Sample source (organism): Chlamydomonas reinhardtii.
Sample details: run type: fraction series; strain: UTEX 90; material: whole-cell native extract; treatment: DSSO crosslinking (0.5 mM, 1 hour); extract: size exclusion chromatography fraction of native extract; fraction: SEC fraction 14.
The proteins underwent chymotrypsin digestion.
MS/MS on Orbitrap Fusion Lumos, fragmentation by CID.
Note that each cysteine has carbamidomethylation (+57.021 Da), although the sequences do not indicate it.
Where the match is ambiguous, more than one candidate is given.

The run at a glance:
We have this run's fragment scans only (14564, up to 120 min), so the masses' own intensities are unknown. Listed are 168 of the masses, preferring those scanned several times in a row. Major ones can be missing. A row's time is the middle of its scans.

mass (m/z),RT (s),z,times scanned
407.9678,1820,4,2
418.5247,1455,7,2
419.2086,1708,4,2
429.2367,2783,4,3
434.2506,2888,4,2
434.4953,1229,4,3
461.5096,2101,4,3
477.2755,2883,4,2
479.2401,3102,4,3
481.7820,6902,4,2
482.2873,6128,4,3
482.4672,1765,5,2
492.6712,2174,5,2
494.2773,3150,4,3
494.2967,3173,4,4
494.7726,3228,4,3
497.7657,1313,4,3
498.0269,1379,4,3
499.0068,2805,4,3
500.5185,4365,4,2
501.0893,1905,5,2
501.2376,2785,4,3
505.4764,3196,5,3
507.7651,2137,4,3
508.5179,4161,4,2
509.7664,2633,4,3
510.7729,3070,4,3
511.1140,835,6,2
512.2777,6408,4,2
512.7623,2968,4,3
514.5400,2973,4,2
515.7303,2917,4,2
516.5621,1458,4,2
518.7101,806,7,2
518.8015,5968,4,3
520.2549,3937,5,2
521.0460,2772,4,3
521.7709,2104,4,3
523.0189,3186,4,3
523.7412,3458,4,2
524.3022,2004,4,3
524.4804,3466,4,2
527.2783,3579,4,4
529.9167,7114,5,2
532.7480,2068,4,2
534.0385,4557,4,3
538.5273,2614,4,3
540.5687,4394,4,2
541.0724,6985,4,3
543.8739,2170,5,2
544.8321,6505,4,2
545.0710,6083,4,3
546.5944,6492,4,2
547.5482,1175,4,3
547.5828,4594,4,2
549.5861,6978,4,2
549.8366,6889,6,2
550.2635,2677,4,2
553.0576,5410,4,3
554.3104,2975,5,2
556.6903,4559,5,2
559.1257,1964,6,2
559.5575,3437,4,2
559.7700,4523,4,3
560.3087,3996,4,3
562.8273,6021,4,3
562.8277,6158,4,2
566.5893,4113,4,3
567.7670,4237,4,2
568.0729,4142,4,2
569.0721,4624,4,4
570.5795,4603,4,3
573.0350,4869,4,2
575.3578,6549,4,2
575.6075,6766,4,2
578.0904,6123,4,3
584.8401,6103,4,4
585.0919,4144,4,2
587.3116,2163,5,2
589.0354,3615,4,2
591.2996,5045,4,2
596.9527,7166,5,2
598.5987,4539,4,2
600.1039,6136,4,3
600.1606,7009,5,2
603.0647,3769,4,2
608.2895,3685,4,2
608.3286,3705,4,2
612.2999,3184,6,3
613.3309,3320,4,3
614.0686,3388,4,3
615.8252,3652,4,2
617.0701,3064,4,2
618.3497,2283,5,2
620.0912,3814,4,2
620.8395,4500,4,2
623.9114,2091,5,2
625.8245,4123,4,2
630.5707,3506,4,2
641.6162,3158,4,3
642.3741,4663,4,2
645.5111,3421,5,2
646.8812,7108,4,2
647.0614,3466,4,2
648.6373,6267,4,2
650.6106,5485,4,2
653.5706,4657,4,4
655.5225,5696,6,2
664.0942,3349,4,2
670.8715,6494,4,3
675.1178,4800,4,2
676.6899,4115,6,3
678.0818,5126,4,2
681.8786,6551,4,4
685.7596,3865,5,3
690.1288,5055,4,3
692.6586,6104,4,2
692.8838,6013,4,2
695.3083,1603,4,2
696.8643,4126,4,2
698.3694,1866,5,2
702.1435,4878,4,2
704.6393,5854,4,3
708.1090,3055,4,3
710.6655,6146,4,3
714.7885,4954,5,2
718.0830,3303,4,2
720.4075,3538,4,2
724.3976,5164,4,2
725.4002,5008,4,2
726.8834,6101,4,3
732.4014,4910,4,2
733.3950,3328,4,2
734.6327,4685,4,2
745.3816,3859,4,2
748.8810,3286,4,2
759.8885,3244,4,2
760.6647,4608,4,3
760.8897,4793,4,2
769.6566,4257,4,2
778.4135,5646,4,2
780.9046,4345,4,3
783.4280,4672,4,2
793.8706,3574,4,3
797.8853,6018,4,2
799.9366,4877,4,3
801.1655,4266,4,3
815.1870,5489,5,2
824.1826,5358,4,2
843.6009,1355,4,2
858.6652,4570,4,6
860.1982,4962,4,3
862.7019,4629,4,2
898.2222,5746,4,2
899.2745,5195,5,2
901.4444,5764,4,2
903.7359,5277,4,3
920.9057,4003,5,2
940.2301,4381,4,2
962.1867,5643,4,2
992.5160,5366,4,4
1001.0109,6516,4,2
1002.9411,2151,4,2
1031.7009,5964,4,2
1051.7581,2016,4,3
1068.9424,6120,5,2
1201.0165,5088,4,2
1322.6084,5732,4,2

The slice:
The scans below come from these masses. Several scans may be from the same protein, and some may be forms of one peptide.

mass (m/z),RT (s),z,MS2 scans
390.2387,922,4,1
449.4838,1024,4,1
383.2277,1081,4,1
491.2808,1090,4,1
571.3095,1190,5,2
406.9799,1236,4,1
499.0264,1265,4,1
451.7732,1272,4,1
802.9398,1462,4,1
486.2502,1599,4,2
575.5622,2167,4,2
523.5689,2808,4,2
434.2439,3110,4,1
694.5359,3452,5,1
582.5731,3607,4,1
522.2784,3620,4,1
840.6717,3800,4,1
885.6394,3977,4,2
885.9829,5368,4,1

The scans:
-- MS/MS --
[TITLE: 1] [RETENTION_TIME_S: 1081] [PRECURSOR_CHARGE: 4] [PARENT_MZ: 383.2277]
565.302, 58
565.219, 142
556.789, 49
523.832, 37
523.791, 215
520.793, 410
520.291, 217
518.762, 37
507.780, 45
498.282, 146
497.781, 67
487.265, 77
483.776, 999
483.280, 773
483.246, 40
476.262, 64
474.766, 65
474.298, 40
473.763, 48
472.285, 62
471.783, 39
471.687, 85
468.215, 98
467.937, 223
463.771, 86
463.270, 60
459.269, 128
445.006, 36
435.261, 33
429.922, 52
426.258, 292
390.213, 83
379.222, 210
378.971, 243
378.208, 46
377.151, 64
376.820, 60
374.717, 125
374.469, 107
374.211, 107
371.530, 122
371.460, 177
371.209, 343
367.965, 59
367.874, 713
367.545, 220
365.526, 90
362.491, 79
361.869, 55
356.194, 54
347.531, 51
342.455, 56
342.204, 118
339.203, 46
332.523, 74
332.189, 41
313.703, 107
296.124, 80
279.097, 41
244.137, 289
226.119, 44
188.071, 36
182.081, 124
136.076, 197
What each peak is: 226.119 (b2-NH3), 339.203 (b3-NH3), 378.971 (precursor-NH3^4), 379.222 (precursor-NH3^4 13C), 429.922 (y11^3), 459.269 (y8^2), 467.937 (y12^3), 476.262 (y4), 523.791 (y9^2)
Putative peptide: KNIKEIRTAPRGF
Match confidence: fairly confident, 90%
Next best: none

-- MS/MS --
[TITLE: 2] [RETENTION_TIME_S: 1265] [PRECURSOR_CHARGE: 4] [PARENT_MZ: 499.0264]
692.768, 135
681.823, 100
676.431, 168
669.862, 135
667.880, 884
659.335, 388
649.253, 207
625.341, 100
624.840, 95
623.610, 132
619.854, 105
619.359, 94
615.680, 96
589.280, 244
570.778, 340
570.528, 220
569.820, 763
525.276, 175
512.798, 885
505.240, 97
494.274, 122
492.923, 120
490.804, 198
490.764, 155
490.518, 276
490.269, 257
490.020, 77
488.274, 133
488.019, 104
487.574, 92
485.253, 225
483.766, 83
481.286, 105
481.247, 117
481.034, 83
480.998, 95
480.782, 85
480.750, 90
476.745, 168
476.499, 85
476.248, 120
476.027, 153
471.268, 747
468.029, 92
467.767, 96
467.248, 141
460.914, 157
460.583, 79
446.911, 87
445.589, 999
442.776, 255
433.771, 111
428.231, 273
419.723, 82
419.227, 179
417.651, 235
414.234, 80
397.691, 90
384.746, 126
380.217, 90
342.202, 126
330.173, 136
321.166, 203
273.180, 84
What each peak is: 273.180 (y4^2), 321.166 (b6-H2O^2), 330.173 (b6^2), 342.202 (y9^3), 380.217 (y10^3), 419.227 (b8-H2O^2), 419.723 (b8-NH3^2), 428.231 (b8^2), 445.589 (y12^3), 476.248 (b9-H2O^2), 476.745 (b9-NH3^2), 485.253 (b9^2), 512.798 (y9^2), 569.820 (y10^2), 619.359 (y11^2), 659.335 (b6), 667.880 (y12^2)
Putative peptide: KKEDGTPVNPAVPDRRTL
Match confidence: fairly confident, 90%
Next best: none

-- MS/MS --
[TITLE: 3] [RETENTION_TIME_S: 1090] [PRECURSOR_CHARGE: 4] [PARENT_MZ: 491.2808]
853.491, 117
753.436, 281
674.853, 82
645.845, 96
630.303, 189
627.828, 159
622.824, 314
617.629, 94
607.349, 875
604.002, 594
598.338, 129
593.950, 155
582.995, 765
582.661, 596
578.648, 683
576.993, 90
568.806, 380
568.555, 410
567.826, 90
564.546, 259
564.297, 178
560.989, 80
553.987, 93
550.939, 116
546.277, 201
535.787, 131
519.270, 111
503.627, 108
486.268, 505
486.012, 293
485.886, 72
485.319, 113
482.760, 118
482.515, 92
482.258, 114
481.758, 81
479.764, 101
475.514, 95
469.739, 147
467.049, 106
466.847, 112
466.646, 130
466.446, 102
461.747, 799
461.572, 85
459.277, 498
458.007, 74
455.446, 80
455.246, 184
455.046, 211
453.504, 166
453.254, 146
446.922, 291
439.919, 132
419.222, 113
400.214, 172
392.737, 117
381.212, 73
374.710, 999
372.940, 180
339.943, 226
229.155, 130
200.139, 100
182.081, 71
What each peak is: no assignments
Putative peptide: none found

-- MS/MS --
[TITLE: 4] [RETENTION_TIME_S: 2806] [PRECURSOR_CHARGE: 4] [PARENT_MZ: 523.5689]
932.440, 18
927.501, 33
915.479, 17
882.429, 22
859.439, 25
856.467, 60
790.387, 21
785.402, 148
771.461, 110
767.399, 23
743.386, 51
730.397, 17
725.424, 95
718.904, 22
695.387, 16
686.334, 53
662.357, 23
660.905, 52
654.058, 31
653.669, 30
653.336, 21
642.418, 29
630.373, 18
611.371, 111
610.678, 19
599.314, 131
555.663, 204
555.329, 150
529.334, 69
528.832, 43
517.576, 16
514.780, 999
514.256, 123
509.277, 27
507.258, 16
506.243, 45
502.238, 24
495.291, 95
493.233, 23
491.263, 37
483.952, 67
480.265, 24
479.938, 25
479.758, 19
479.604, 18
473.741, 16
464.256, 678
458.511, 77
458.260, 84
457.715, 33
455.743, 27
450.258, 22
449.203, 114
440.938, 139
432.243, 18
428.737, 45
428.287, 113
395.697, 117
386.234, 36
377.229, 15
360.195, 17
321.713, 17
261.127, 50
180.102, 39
What each peak is: 321.713 (y6^2), 377.229 (y7-H2O^2), 386.234 (y7^2), 428.287 (y4), 440.938 (b14^3), 483.952 (b15^3), 529.334 (y5), 555.329 (b17^3), 555.663 (b17^3 13C), 611.371 (b13^2), 642.418 (y6), 654.058 (b20^3), 660.905 (b14^2), 725.424 (b15^2), 771.461 (y7)
Putative peptide: VVKGSVPGKVGNVVEITPAKL
Match confidence: fairly confident, 90%
Next best: none

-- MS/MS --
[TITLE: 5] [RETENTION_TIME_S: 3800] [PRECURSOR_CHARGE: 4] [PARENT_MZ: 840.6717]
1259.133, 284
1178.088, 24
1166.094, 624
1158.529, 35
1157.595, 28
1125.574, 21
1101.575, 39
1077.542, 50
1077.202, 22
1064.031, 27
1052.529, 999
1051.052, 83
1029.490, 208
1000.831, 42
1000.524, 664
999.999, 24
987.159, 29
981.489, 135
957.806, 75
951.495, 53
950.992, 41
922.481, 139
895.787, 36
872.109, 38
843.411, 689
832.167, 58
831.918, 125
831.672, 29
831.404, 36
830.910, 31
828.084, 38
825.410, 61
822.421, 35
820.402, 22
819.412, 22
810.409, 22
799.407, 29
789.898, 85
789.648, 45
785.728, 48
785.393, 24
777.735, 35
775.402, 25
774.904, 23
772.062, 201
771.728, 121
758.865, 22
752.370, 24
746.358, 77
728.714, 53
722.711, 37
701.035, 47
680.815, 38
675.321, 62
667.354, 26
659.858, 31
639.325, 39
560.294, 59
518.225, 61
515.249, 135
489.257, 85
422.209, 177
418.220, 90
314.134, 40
What each peak is: 418.220 (y3), 422.209 (y8^2), 489.257 (y4), 515.249 (y9^2), 518.225 (internal TTEW), 560.294 (y5), 667.354 (b22^3), 675.321 (y6), 680.815 (y12^2), 701.035 (b23^3), 746.358 (y7), 758.865 (y14^2), 777.735 (b25^3), 822.421 (b18^2), 843.411 (y8), 872.109 (b27^3), 895.787 (b28^3), 922.481 (b20^2), 950.992 (b21^2), 951.495 (b21^2 13C), 957.806 (b30^3), 981.489 (b31^3), 1000.524 (b22^2), 1029.490 (y9), 1051.052 (b23^2), 1101.575 (b24^2), 1158.529 (y10), 1166.094 (b25^2), 1259.133 (b26^2)
Putative peptide: SAVAGSPATKTADVGSSRTVGVTTEWPADAAGRW
Match confidence: fairly confident, 90%
Next best: none

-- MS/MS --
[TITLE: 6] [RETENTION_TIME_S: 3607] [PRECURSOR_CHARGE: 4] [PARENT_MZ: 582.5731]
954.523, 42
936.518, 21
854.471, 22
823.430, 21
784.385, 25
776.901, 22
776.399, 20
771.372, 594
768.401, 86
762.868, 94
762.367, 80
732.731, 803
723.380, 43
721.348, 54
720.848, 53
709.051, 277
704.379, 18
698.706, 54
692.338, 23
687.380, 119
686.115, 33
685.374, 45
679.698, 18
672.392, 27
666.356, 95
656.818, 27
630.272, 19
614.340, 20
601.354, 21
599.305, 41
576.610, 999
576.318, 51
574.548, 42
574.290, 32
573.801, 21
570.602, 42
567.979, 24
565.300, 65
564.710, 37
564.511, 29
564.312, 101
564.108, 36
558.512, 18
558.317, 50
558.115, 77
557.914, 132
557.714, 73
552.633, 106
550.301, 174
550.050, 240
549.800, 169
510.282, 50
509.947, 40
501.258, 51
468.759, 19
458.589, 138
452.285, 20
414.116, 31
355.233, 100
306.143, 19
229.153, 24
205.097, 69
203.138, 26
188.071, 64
What each peak is: 203.138 (y2), 355.233 (y4-H2O), 458.589 (b12^3), 509.947 (b14^3), 510.282 (b14^3 13C), 552.633 (b15^3), 576.318 (b16^3), 601.354 (y6), 614.340 (b11-H2O^2), 672.392 (y7), 685.374 (b19^3), 687.380 (b12^2), 709.051 (b20^3), 732.731 (b21^3), 936.518 (y10-H2O), 954.523 (y10)
Putative peptide: KLKDRAAVEAYQPGQALDVAAL
Match confidence: fairly confident, 90%
Next best: none

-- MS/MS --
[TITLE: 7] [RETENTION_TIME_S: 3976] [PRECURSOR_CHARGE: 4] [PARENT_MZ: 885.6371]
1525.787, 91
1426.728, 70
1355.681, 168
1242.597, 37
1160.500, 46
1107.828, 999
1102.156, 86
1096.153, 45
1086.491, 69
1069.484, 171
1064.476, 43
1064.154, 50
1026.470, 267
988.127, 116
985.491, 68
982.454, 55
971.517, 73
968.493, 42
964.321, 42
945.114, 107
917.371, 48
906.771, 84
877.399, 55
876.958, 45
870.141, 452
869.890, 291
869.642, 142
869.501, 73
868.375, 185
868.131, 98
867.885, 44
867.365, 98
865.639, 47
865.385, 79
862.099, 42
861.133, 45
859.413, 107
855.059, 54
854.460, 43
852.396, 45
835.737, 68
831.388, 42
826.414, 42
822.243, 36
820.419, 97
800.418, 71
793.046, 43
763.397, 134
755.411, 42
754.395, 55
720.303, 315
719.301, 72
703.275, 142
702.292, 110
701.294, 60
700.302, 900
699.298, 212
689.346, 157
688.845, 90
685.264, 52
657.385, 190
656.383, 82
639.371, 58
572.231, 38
What each peak is: 793.046 (y20^3), 822.243 (b7), 835.737 (y21^3), 859.413 (y22^3), 867.885 (y30^4), 868.131 (y30^4 13C), 868.375 (y30^4 13C2), 869.642 (precursor-CH4SO^4), 869.890 (precursor-CH4SO^4 13C), 870.141 (precursor-CH4SO^4 13C2), 906.771 (y24^3), 945.114 (y25^3), 964.321 (b9), 988.127 (y26^3), 1026.470 (y27^3), 1069.484 (y28^3), 1107.828 (y29^3)
Putative peptide: AM[Oxidation]DEDEDAAAQRDEQEDVVNAM[Oxidation]SDRDVLEKL
Match confidence: fairly confident, 90%
Next best: none

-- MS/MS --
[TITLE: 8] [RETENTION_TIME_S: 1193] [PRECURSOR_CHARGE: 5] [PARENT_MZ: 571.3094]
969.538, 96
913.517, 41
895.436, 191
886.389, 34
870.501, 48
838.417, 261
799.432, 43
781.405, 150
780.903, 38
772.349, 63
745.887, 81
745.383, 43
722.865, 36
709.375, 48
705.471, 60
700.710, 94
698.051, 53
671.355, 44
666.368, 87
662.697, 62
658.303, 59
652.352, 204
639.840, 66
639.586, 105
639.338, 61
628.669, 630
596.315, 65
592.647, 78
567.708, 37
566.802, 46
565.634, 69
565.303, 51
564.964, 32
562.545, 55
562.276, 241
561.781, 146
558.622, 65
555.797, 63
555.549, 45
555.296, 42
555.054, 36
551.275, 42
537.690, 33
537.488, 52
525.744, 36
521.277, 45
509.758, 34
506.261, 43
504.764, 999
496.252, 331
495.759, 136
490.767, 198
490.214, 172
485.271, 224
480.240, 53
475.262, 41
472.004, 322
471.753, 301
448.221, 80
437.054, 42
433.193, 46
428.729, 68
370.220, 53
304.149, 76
What each peak is: 428.729 (b9^2), 475.262 (y5), 485.271 (b10^2), 558.622 (y17^3), 567.708 (precursor-H2O^5), 596.315 (y18^3), 628.669 (y19^3), 666.368 (y20^3), 722.865 (y15^2), 969.538 (b10)
Putative peptide: GLKGAKDADLPITKGPQTTGENGKGGSVR
Match confidence: tentative, 60%
Next best: none

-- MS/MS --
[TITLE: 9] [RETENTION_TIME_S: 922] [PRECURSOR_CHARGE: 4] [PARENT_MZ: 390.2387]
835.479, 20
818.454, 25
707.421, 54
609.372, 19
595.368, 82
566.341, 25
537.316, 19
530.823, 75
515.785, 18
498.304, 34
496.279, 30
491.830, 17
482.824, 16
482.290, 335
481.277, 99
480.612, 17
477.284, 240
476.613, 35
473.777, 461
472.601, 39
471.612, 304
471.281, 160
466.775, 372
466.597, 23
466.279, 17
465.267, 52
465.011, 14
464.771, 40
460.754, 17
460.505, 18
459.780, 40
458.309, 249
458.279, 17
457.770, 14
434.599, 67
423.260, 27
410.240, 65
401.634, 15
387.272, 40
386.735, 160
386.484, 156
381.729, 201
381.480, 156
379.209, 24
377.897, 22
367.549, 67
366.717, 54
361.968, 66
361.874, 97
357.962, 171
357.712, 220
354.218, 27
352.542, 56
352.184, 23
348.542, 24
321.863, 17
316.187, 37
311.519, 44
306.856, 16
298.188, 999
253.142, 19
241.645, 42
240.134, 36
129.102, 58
What each peak is: 240.134 (b2-NH3), 298.188 (y5^2), 311.519 (y8^3), 321.863 (b9^3), 354.218 (y9^3), 366.717 (y6^2), 367.549 (b10^3), 377.897 (y10^3), 387.272 (y3), 410.240 (b4-NH3), 423.260 (y7^2), 434.599 (y12^3), 457.770 (y8-H2O^2), 458.309 (y4), 466.279 (internal KSIH), 466.775 (y8^2), 473.777 (b9-NH3^2), 477.284 (y13^3), 481.277 (b5-NH3), 482.290 (b9^2), 498.304 (b5), 530.823 (y9^2), 566.341 (y10^2), 595.368 (y5), 609.372 (b6-NH3)
Putative peptide: KQGLAKSIHHARVL
Match confidence: confident, 99%
Next best: none

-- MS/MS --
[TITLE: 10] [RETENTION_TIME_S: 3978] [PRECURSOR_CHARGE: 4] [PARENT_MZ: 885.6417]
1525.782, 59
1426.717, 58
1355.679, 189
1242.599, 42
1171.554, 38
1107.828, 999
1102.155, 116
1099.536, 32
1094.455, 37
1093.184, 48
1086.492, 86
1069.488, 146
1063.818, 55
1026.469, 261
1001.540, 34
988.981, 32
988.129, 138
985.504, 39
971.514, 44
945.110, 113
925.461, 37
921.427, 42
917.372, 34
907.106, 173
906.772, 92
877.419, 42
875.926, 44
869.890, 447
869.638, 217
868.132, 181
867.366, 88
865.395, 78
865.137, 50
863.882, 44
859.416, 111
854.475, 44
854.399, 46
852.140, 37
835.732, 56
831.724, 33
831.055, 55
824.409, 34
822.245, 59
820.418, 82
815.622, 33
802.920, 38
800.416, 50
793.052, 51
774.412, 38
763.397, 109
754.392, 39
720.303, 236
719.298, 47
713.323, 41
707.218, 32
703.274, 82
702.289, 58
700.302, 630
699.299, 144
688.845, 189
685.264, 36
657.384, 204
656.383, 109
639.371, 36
Same precursor as scan 7 and at about the same time. The peaks in common include scan 7's y21^3, y22^3, y24^3, y25^3, y26^3, y27^3, y28^3 and y29^3.
What each peak is: 707.218 (b6), 793.052 (y20^3), 802.920 (y14^2), 822.245 (b7), 835.732 (y21^3), 859.416 (y22^3), 869.638 (precursor-CH4SO^4), 869.890 (precursor-CH4SO^4 13C), 906.772 (y24^3), 907.106 (y24^3 13C), 945.110 (y25^3), 988.129 (y26^3), 988.981 (y17^2), 1026.469 (y27^3), 1069.488 (y28^3), 1107.828 (y29^3)
Putative peptide: AM[Oxidation]DEDEDAAAQRDEQEDVVNAM[Oxidation]SDRDVLEKL
Match confidence: fairly confident, 90%
Next best: none

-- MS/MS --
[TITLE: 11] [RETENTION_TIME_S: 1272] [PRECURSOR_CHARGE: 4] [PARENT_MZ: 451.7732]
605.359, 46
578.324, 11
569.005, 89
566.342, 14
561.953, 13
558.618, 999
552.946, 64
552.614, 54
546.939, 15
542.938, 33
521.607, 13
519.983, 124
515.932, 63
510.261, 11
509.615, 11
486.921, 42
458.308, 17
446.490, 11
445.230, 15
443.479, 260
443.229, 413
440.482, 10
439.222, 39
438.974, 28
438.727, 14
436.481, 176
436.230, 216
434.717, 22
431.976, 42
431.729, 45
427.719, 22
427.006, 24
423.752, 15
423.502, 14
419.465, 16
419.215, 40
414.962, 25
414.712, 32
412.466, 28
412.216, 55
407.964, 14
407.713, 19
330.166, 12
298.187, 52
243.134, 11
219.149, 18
Compared with scan 9, this peptide measures about 246.14 Da heavier. Shared peaks include scan 9's y4, y5^2 and y10^2. Shifted by that mass, divided by the ion's charge: scan 9's b9^2 to 605.359 (b11^2 here).
What each peak is: 219.149 (a2), 298.187 (y5^2), 427.006 (y15^4), 458.308 (y4), 519.983 (y14^3), 566.342 (y10^2), 569.005 (y15^3), 605.359 (b11^2)
Putative peptide: VFKQGLAKSIHHARVL
Match confidence: fairly confident, 90%
Next best: none

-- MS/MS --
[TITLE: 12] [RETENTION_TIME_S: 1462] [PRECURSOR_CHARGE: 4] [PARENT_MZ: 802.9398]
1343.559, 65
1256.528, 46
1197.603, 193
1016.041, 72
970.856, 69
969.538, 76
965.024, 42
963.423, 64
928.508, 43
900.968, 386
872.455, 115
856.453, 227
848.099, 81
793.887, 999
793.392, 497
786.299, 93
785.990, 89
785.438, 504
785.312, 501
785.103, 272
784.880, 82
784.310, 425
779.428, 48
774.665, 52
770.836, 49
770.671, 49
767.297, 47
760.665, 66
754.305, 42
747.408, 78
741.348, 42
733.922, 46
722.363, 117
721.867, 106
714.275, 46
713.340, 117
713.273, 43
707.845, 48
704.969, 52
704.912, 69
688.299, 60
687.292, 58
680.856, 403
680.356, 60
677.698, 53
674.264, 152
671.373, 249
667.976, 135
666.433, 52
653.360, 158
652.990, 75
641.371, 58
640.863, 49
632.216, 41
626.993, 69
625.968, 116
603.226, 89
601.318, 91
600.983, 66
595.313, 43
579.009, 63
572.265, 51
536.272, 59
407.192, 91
What each peak is: 600.983 (y18^3), 601.318 (y18^3 13C), 640.863 (b13^2), 653.360 (b7-NH3), 704.912 (b14^2), 747.408 (y22^3), 785.103 (y23^3), 785.438 (y23^3 13C), 856.453 (b9), 872.455 (y17^2), 900.968 (y18^2), 965.024 (y19^2), 969.538 (b10), 970.856 (y29^3)
Putative peptide: GLKGAKDADLPITKGPQTTGENGKGGSVRSRL
Match confidence: tentative, 60%
Next best: none

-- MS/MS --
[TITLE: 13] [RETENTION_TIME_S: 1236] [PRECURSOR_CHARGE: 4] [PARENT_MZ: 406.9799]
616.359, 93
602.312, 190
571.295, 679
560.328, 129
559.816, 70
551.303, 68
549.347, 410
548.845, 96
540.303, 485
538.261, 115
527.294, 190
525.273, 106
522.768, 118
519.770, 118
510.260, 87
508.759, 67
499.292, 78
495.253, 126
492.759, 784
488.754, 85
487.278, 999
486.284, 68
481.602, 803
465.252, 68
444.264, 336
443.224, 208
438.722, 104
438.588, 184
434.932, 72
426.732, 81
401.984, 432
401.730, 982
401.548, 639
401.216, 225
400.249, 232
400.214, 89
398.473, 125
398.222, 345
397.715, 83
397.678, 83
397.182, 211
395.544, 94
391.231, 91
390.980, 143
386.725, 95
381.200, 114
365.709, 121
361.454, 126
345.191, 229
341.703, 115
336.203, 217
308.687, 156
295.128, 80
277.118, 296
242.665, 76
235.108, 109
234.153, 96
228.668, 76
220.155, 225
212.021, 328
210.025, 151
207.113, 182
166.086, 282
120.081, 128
What each peak is: 120.081 (immonium F), 166.086 (y1), 234.153 (b5-NH3^2), 242.665 (b5^2), 277.118 (y2-H2O), 295.128 (y2), 381.200 (y9^3), 390.980 (precursor-CH4SO^4), 391.231 (precursor-CH4SO^4 13C), 444.264 (b12^3), 487.278 (b13^3), 522.768 (y8^2), 551.303 (b10-NH3^2), 559.816 (b10^2), 571.295 (y9^2), 616.359 (b11^2)
Putative peptide: KKAGVPPM[Oxidation]RHLVEF
Match confidence: fairly confident, 90%
Next best: none

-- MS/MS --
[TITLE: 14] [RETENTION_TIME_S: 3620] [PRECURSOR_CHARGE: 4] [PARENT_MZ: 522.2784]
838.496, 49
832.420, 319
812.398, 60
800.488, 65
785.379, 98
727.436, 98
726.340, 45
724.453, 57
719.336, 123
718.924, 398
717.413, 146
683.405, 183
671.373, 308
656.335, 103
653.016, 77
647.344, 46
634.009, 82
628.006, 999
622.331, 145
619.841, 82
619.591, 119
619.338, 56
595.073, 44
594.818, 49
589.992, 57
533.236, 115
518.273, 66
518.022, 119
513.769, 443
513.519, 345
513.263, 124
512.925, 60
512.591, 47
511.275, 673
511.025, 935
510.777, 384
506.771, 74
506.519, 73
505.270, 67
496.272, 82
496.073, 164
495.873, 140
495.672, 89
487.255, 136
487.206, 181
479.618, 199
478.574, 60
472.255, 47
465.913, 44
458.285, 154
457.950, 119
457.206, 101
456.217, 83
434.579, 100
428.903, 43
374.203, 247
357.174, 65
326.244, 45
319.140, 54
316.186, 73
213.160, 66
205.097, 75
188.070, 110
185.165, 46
What each peak is: 205.097 (y1), 319.140 (y2), 434.579 (y10^3), 505.270 (b9-NH3^2), 518.022 (precursor-NH3^4), 518.273 (precursor-NH3^4 13C), 589.992 (b15^3), 594.818 (y9^2), 628.006 (b16^3), 656.335 (b6), 785.379 (b7)
Putative peptide: AREIADEIKNKLKEENW
Match confidence: fairly confident, 90%
Next best: none

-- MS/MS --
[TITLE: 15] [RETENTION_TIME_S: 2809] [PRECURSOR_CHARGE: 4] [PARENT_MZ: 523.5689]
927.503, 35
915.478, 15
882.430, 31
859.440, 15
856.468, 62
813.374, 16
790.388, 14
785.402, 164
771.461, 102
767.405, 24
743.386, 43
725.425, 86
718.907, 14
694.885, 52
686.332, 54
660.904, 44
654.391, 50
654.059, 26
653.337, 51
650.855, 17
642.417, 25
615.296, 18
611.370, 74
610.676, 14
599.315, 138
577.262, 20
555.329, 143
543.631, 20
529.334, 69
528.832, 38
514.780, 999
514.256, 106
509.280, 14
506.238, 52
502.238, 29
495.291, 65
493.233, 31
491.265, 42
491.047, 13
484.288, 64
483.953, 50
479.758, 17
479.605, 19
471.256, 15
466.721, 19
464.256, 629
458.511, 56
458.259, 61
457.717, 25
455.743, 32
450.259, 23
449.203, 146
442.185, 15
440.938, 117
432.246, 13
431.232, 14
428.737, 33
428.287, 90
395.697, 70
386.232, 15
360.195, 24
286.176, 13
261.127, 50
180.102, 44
The same precursor as scan 4 and at about the same time. Recurring here: scan 4's b15^3, b17^3, b20^3, y4, y5, y6, y7 and y7^2.
What each peak is: 386.232 (y7^2), 428.287 (y4), 440.938 (b14^3), 483.953 (b15^3), 484.288 (b15^3 13C), 529.334 (y5), 555.329 (b17^3), 611.370 (b13^2), 642.417 (y6), 654.059 (b20^3), 654.391 (b20^3 13C), 660.904 (b14^2), 725.425 (b15^2), 771.461 (y7)
Putative peptide: VVKGSVPGKVGNVVEITPAKL
Match confidence: fairly confident, 90%
Next best: none

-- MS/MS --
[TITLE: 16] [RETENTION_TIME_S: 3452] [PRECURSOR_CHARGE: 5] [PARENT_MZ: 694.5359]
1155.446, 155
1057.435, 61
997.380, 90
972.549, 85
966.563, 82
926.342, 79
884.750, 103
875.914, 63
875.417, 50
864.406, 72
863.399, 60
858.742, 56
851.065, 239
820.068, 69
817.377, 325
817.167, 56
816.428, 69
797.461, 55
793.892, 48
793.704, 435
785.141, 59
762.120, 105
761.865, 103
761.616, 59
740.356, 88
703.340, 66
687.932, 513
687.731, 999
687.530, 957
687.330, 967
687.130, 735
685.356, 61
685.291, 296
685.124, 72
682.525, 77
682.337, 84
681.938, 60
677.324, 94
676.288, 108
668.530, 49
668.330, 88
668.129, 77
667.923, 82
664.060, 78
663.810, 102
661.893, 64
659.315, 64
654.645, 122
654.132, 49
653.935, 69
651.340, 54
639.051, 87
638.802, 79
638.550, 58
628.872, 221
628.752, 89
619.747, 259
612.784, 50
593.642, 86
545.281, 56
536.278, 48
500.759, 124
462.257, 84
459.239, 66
What each peak is: 459.239 (b9^2), 500.759 (b10-H2O^2), 536.278 (b11-H2O^2), 545.281 (b11^2), 703.340 (b7), 740.356 (y20^3), 793.704 (y21^3), 816.428 (b8), 817.377 (y22^3), 851.065 (y23^3), 884.750 (y24^3)
Putative peptide: DYKPGAALTTACDDDVEAQCPRGVRSRAGAIF via the M+1 peak
Match confidence: tentative, 60%
Next best: none

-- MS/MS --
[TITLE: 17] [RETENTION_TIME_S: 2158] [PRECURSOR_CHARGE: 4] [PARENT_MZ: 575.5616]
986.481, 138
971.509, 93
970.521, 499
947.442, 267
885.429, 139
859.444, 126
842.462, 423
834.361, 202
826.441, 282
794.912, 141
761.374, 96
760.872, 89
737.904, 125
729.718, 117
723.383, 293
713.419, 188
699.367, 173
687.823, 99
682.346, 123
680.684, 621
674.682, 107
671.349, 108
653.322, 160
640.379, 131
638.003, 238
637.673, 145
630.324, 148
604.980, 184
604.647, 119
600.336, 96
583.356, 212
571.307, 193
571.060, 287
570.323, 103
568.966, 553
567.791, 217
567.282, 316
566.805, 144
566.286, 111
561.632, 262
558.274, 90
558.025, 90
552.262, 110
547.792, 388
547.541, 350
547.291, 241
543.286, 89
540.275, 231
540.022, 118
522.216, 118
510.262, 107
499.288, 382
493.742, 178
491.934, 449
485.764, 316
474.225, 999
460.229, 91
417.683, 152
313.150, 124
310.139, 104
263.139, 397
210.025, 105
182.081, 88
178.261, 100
What each peak is: 491.934 (y13^3), 558.274 (y10-NH3^2), 561.632 (b16^3), 571.060 (precursor-H2O^4), 571.307 (precursor-NH3^4), 583.356 (b5), 604.647 (b17^3), 604.980 (b17^3 13C), 637.673 (b18^3), 638.003 (b18^3 13C), 640.379 (b6), 680.684 (b19^3), 723.383 (b20^3), 794.912 (y14^2), 826.441 (b8)
Putative peptide: RIIAEGADGKRLASEDEVEKL
Match confidence: fairly confident, 90%
Next best: none

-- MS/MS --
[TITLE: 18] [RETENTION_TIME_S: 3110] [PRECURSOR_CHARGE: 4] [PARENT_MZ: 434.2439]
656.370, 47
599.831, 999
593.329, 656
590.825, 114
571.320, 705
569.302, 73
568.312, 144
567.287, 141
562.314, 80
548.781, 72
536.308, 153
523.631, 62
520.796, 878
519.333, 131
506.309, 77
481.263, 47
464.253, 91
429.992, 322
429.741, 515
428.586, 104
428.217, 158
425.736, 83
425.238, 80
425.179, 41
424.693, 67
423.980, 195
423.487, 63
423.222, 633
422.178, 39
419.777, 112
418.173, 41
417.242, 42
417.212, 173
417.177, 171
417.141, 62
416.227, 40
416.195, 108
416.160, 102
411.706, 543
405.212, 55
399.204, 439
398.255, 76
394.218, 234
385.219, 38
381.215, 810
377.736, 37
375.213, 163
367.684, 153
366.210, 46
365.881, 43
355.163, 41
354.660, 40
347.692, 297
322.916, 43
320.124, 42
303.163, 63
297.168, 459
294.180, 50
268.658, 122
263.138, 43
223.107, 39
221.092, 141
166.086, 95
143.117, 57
What each peak is: 166.086 (y1), 268.658 (y4^2), 294.180 (y2), 297.168 (y5^2), 347.692 (y6^2), 381.215 (b10^3), 385.219 (b3), 405.212 (y3-H2O), 423.222 (y3), 429.741 (precursor-H2O^4), 429.992 (precursor-H2O^4 13C), 464.253 (b8^2), 520.796 (b9^2), 523.631 (b14^3), 536.308 (y4), 562.314 (b10-H2O^2), 571.320 (b10^2), 590.825 (b11-H2O^2), 593.329 (y5), 599.831 (b11^2), 656.370 (b12^2)
Putative peptide: LRDGSRLEITGIEKF
Match confidence: confident, 99%
Next best: none

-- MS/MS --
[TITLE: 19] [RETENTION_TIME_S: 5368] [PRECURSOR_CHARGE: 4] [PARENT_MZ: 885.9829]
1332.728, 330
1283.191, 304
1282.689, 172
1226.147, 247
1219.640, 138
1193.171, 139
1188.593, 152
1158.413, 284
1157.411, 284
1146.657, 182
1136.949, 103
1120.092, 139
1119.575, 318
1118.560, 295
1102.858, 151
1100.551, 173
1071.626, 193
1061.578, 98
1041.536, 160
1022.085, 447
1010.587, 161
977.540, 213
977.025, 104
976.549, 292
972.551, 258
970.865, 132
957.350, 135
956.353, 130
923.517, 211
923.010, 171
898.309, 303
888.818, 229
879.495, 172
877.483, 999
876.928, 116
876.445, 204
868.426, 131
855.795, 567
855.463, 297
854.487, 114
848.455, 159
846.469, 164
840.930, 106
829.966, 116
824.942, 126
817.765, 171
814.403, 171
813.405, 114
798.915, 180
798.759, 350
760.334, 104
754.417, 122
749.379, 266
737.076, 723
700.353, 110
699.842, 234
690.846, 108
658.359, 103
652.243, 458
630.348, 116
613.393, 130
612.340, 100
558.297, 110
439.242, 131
What each peak is: 439.242 (y8^2), 612.340 (b7-H2O), 630.348 (b7), 690.846 (b16-H2O^2), 699.842 (b16^2), 749.379 (b17^2), 798.759 (b26^3), 798.915 (b18^2), 817.765 (b27^3), 829.966 (y16^2), 848.455 (b19^2), 855.463 (b28^3), 855.795 (b28^3 13C), 877.483 (y8), 879.495 (y17^2), 923.010 (y18^2), 923.517 (y18^2 13C), 970.865 (y30^3), 972.551 (y19^2), 976.549 (y9), 977.025 (b22^2), 1022.085 (y20^2), 1041.536 (b23^2), 1071.626 (y21^2), 1119.575 (b25^2), 1136.949 (b36^3), 1146.657 (y11), 1226.147 (b27^2), 1282.689 (b28^2), 1283.191 (b28^2 13C)
Putative peptide: TGTVTAVPDKDAGGGAVVVSVAEGVRGIVPPLHATEL via the M+1 peak
Match confidence: fairly confident, 90%
Next best: none

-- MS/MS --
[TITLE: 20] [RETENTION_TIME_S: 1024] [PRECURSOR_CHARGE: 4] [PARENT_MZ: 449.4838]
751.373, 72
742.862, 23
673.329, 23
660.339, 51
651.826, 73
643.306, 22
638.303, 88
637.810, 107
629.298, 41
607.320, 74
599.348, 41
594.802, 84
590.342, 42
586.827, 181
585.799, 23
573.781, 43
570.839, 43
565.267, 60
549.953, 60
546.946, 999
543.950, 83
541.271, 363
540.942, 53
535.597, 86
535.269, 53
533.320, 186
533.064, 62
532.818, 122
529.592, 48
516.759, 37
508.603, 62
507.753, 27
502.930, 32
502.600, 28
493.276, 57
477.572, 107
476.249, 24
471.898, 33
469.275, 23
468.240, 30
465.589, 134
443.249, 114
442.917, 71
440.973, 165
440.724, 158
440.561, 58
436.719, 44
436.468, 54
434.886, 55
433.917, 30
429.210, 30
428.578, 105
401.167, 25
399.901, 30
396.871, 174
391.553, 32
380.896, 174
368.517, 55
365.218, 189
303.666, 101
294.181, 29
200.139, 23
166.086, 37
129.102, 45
What each peak is: 129.102 (a2), 166.086 (y1), 200.139 (internal AK), 294.181 (y2), 365.218 (y3), 396.871 (b10^3), 401.167 (b4), 434.886 (b11^3), 465.589 (y11^3), 476.249 (y4-NH3), 477.572 (b12^3), 493.276 (y4), 508.603 (y12^3), 543.950 (b14^3), 546.946 (y13^3), 585.799 (b10-H2O^2), 594.802 (b10^2), 607.320 (y5), 643.306 (b11-NH3^2), 651.826 (b11^2), 742.862 (b13-NH3^2), 751.373 (b13^2)
Putative peptide: GVDEKKRYPDNQAKF
Match confidence: confident, 99%
Next best: none

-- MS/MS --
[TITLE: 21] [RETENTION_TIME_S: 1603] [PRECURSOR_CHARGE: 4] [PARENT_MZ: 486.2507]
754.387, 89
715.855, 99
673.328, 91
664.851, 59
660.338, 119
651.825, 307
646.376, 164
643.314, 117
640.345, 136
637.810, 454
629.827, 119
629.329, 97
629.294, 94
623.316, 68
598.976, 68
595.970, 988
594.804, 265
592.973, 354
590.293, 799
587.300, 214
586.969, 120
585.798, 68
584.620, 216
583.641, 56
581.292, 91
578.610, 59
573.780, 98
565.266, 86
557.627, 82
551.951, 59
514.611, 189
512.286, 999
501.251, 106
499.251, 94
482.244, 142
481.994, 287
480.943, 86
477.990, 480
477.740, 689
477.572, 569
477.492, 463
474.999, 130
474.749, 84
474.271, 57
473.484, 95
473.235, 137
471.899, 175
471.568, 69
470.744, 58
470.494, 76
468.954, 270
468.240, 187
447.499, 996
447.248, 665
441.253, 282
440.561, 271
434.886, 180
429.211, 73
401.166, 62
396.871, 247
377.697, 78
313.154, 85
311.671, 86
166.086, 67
Relative to scan 20, the neutral mass is about 147.07 Da heavier. Recurring here: that scan's b4, b10^2, b10^3, b11^2, b11^3, b12^3 and y1. Shifted by that mass, divided by the ion's charge: scan 20's b14^3 to 592.973 (b15^3 here), y2 to 441.253 (y3 here), y3 to 512.286 (y4 here), y4 to 640.345 (y5 here), y5 to 754.387 (y6 here).
What each peak is: 166.086 (y1), 313.154 (y2), 377.697 (y6^2), 396.871 (b10^3), 401.166 (b4), 429.211 (y10^3), 434.886 (b11^3), 441.253 (y3), 477.572 (b12^3), 481.994 (precursor-NH3^4), 482.244 (precursor-NH3^4 13C), 501.251 (b13^3), 512.286 (y4), 514.611 (y12^3), 557.627 (y13^3), 565.266 (y9^2), 585.798 (b10-H2O^2), 592.973 (b15^3), 594.804 (b10^2), 595.970 (y14^3), 623.316 (y5-NH3), 640.345 (y5), 643.314 (y10^2), 651.825 (b11^2), 715.855 (b12^2), 754.387 (y6)
Putative peptide: GVDEKKRYPDNQAKFF
Match confidence: confident, 99%
Next best: none

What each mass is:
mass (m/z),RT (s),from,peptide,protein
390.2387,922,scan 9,KQGLAKSIHHARVL,Uncharacterized protein (A8JGF8)
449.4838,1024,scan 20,GVDEKKRYPDNQAKF,PSAH
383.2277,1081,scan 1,KNIKEIRTAPRGF,YdbS-like PH domain-containing protein (A0A2K3DJ24)
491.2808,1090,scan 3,no label,-
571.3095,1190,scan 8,GLKGAKDADLPITKGPQTTGENGKGGSVR (uncertain),"PSAH, if the peptide is right"
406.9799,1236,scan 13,KKAGVPPM[Oxidation]RHLVEF,Large ribosomal subunit protein uL3c (A8JE35)
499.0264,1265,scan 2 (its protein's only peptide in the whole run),KKEDGTPVNPAVPDRRTL,Signal recognition particle 19 kDa protein (A0A2K3E1M9) (rests on one peptide)
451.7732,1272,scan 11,VFKQGLAKSIHHARVL,Uncharacterized protein (A8JGF8)
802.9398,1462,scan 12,GLKGAKDADLPITKGPQTTGENGKGGSVRSRL (uncertain),"PSAH, if the peptide is right"
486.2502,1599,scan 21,GVDEKKRYPDNQAKFF,PSAH
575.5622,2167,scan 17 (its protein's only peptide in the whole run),RIIAEGADGKRLASEDEVEKL,DnaJ homolog subfamily C member 2 (Q6JX09) (rests on one peptide)
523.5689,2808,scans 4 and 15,VVKGSVPGKVGNVVEITPAKL,Large ribosomal subunit protein uL3c (A8JE35)
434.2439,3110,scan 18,LRDGSRLEITGIEKF,YdbS-like PH domain-containing protein (A0A2K3DJ24)
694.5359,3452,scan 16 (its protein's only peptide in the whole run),DYKPGAALTTACDDDVEAQCPRGVRSRAGAIF via the M+1 peak (uncertain),"Golgi apparatus protein 1 (A8JFZ2), if the peptide is right (rests on one peptide)"
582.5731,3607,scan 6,KLKDRAAVEAYQPGQALDVAAL,Large ribosomal subunit protein uL3c (A8JE35)
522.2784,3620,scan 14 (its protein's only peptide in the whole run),AREIADEIKNKLKEENW,TCTEX2B (rests on one peptide)
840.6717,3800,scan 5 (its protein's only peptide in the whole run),SAVAGSPATKTADVGSSRTVGVTTEWPADAAGRW,PBP domain-containing protein (A0A2K3CWD5) (rests on one peptide)
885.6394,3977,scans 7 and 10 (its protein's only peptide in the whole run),AM[Oxidation]DEDEDAAAQRDEQEDVVNAM[Oxidation]SDRDVLEKL,HTH La-type RNA-binding domain-containing protein (A0A2K3DAI3) (rests on one peptide)
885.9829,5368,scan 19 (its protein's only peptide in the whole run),TGTVTAVPDKDAGGGAVVVSVAEGVRGIVPPLHATEL via the M+1 peak,S1 motif domain-containing protein (A0A2K3D9Q2) (rests on one peptide)

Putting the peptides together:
- Scans 1 and 18: 2 peptides of YdbS-like PH domain-containing protein (CHLRE_07g321300v5, A0A2K3DJ24). These scans cover residues 148-160 and 170-184 of its 198 residues.
- Scans 4, 6, 13 and 15: 3 peptides of Large ribosomal subunit protein uL3c (CHLRE_48g761197v5, A8JE35). These scans cover residues 112-147 and 234-254 of its 259 residues.
- Scans 9 and 11: 2 peptides of Uncharacterized protein (CHLRE_08g359750v5, A8JGF8). These scans cover residues 115-130 of its 190 residues.
- Scans 20 and 21: 2 peptides of Photosystem I reaction center subunit VI, chloroplastic (PSAH, P13352). These scans cover residues 55-70 of its 130 residues. Scans 8 and 12 may belong here too.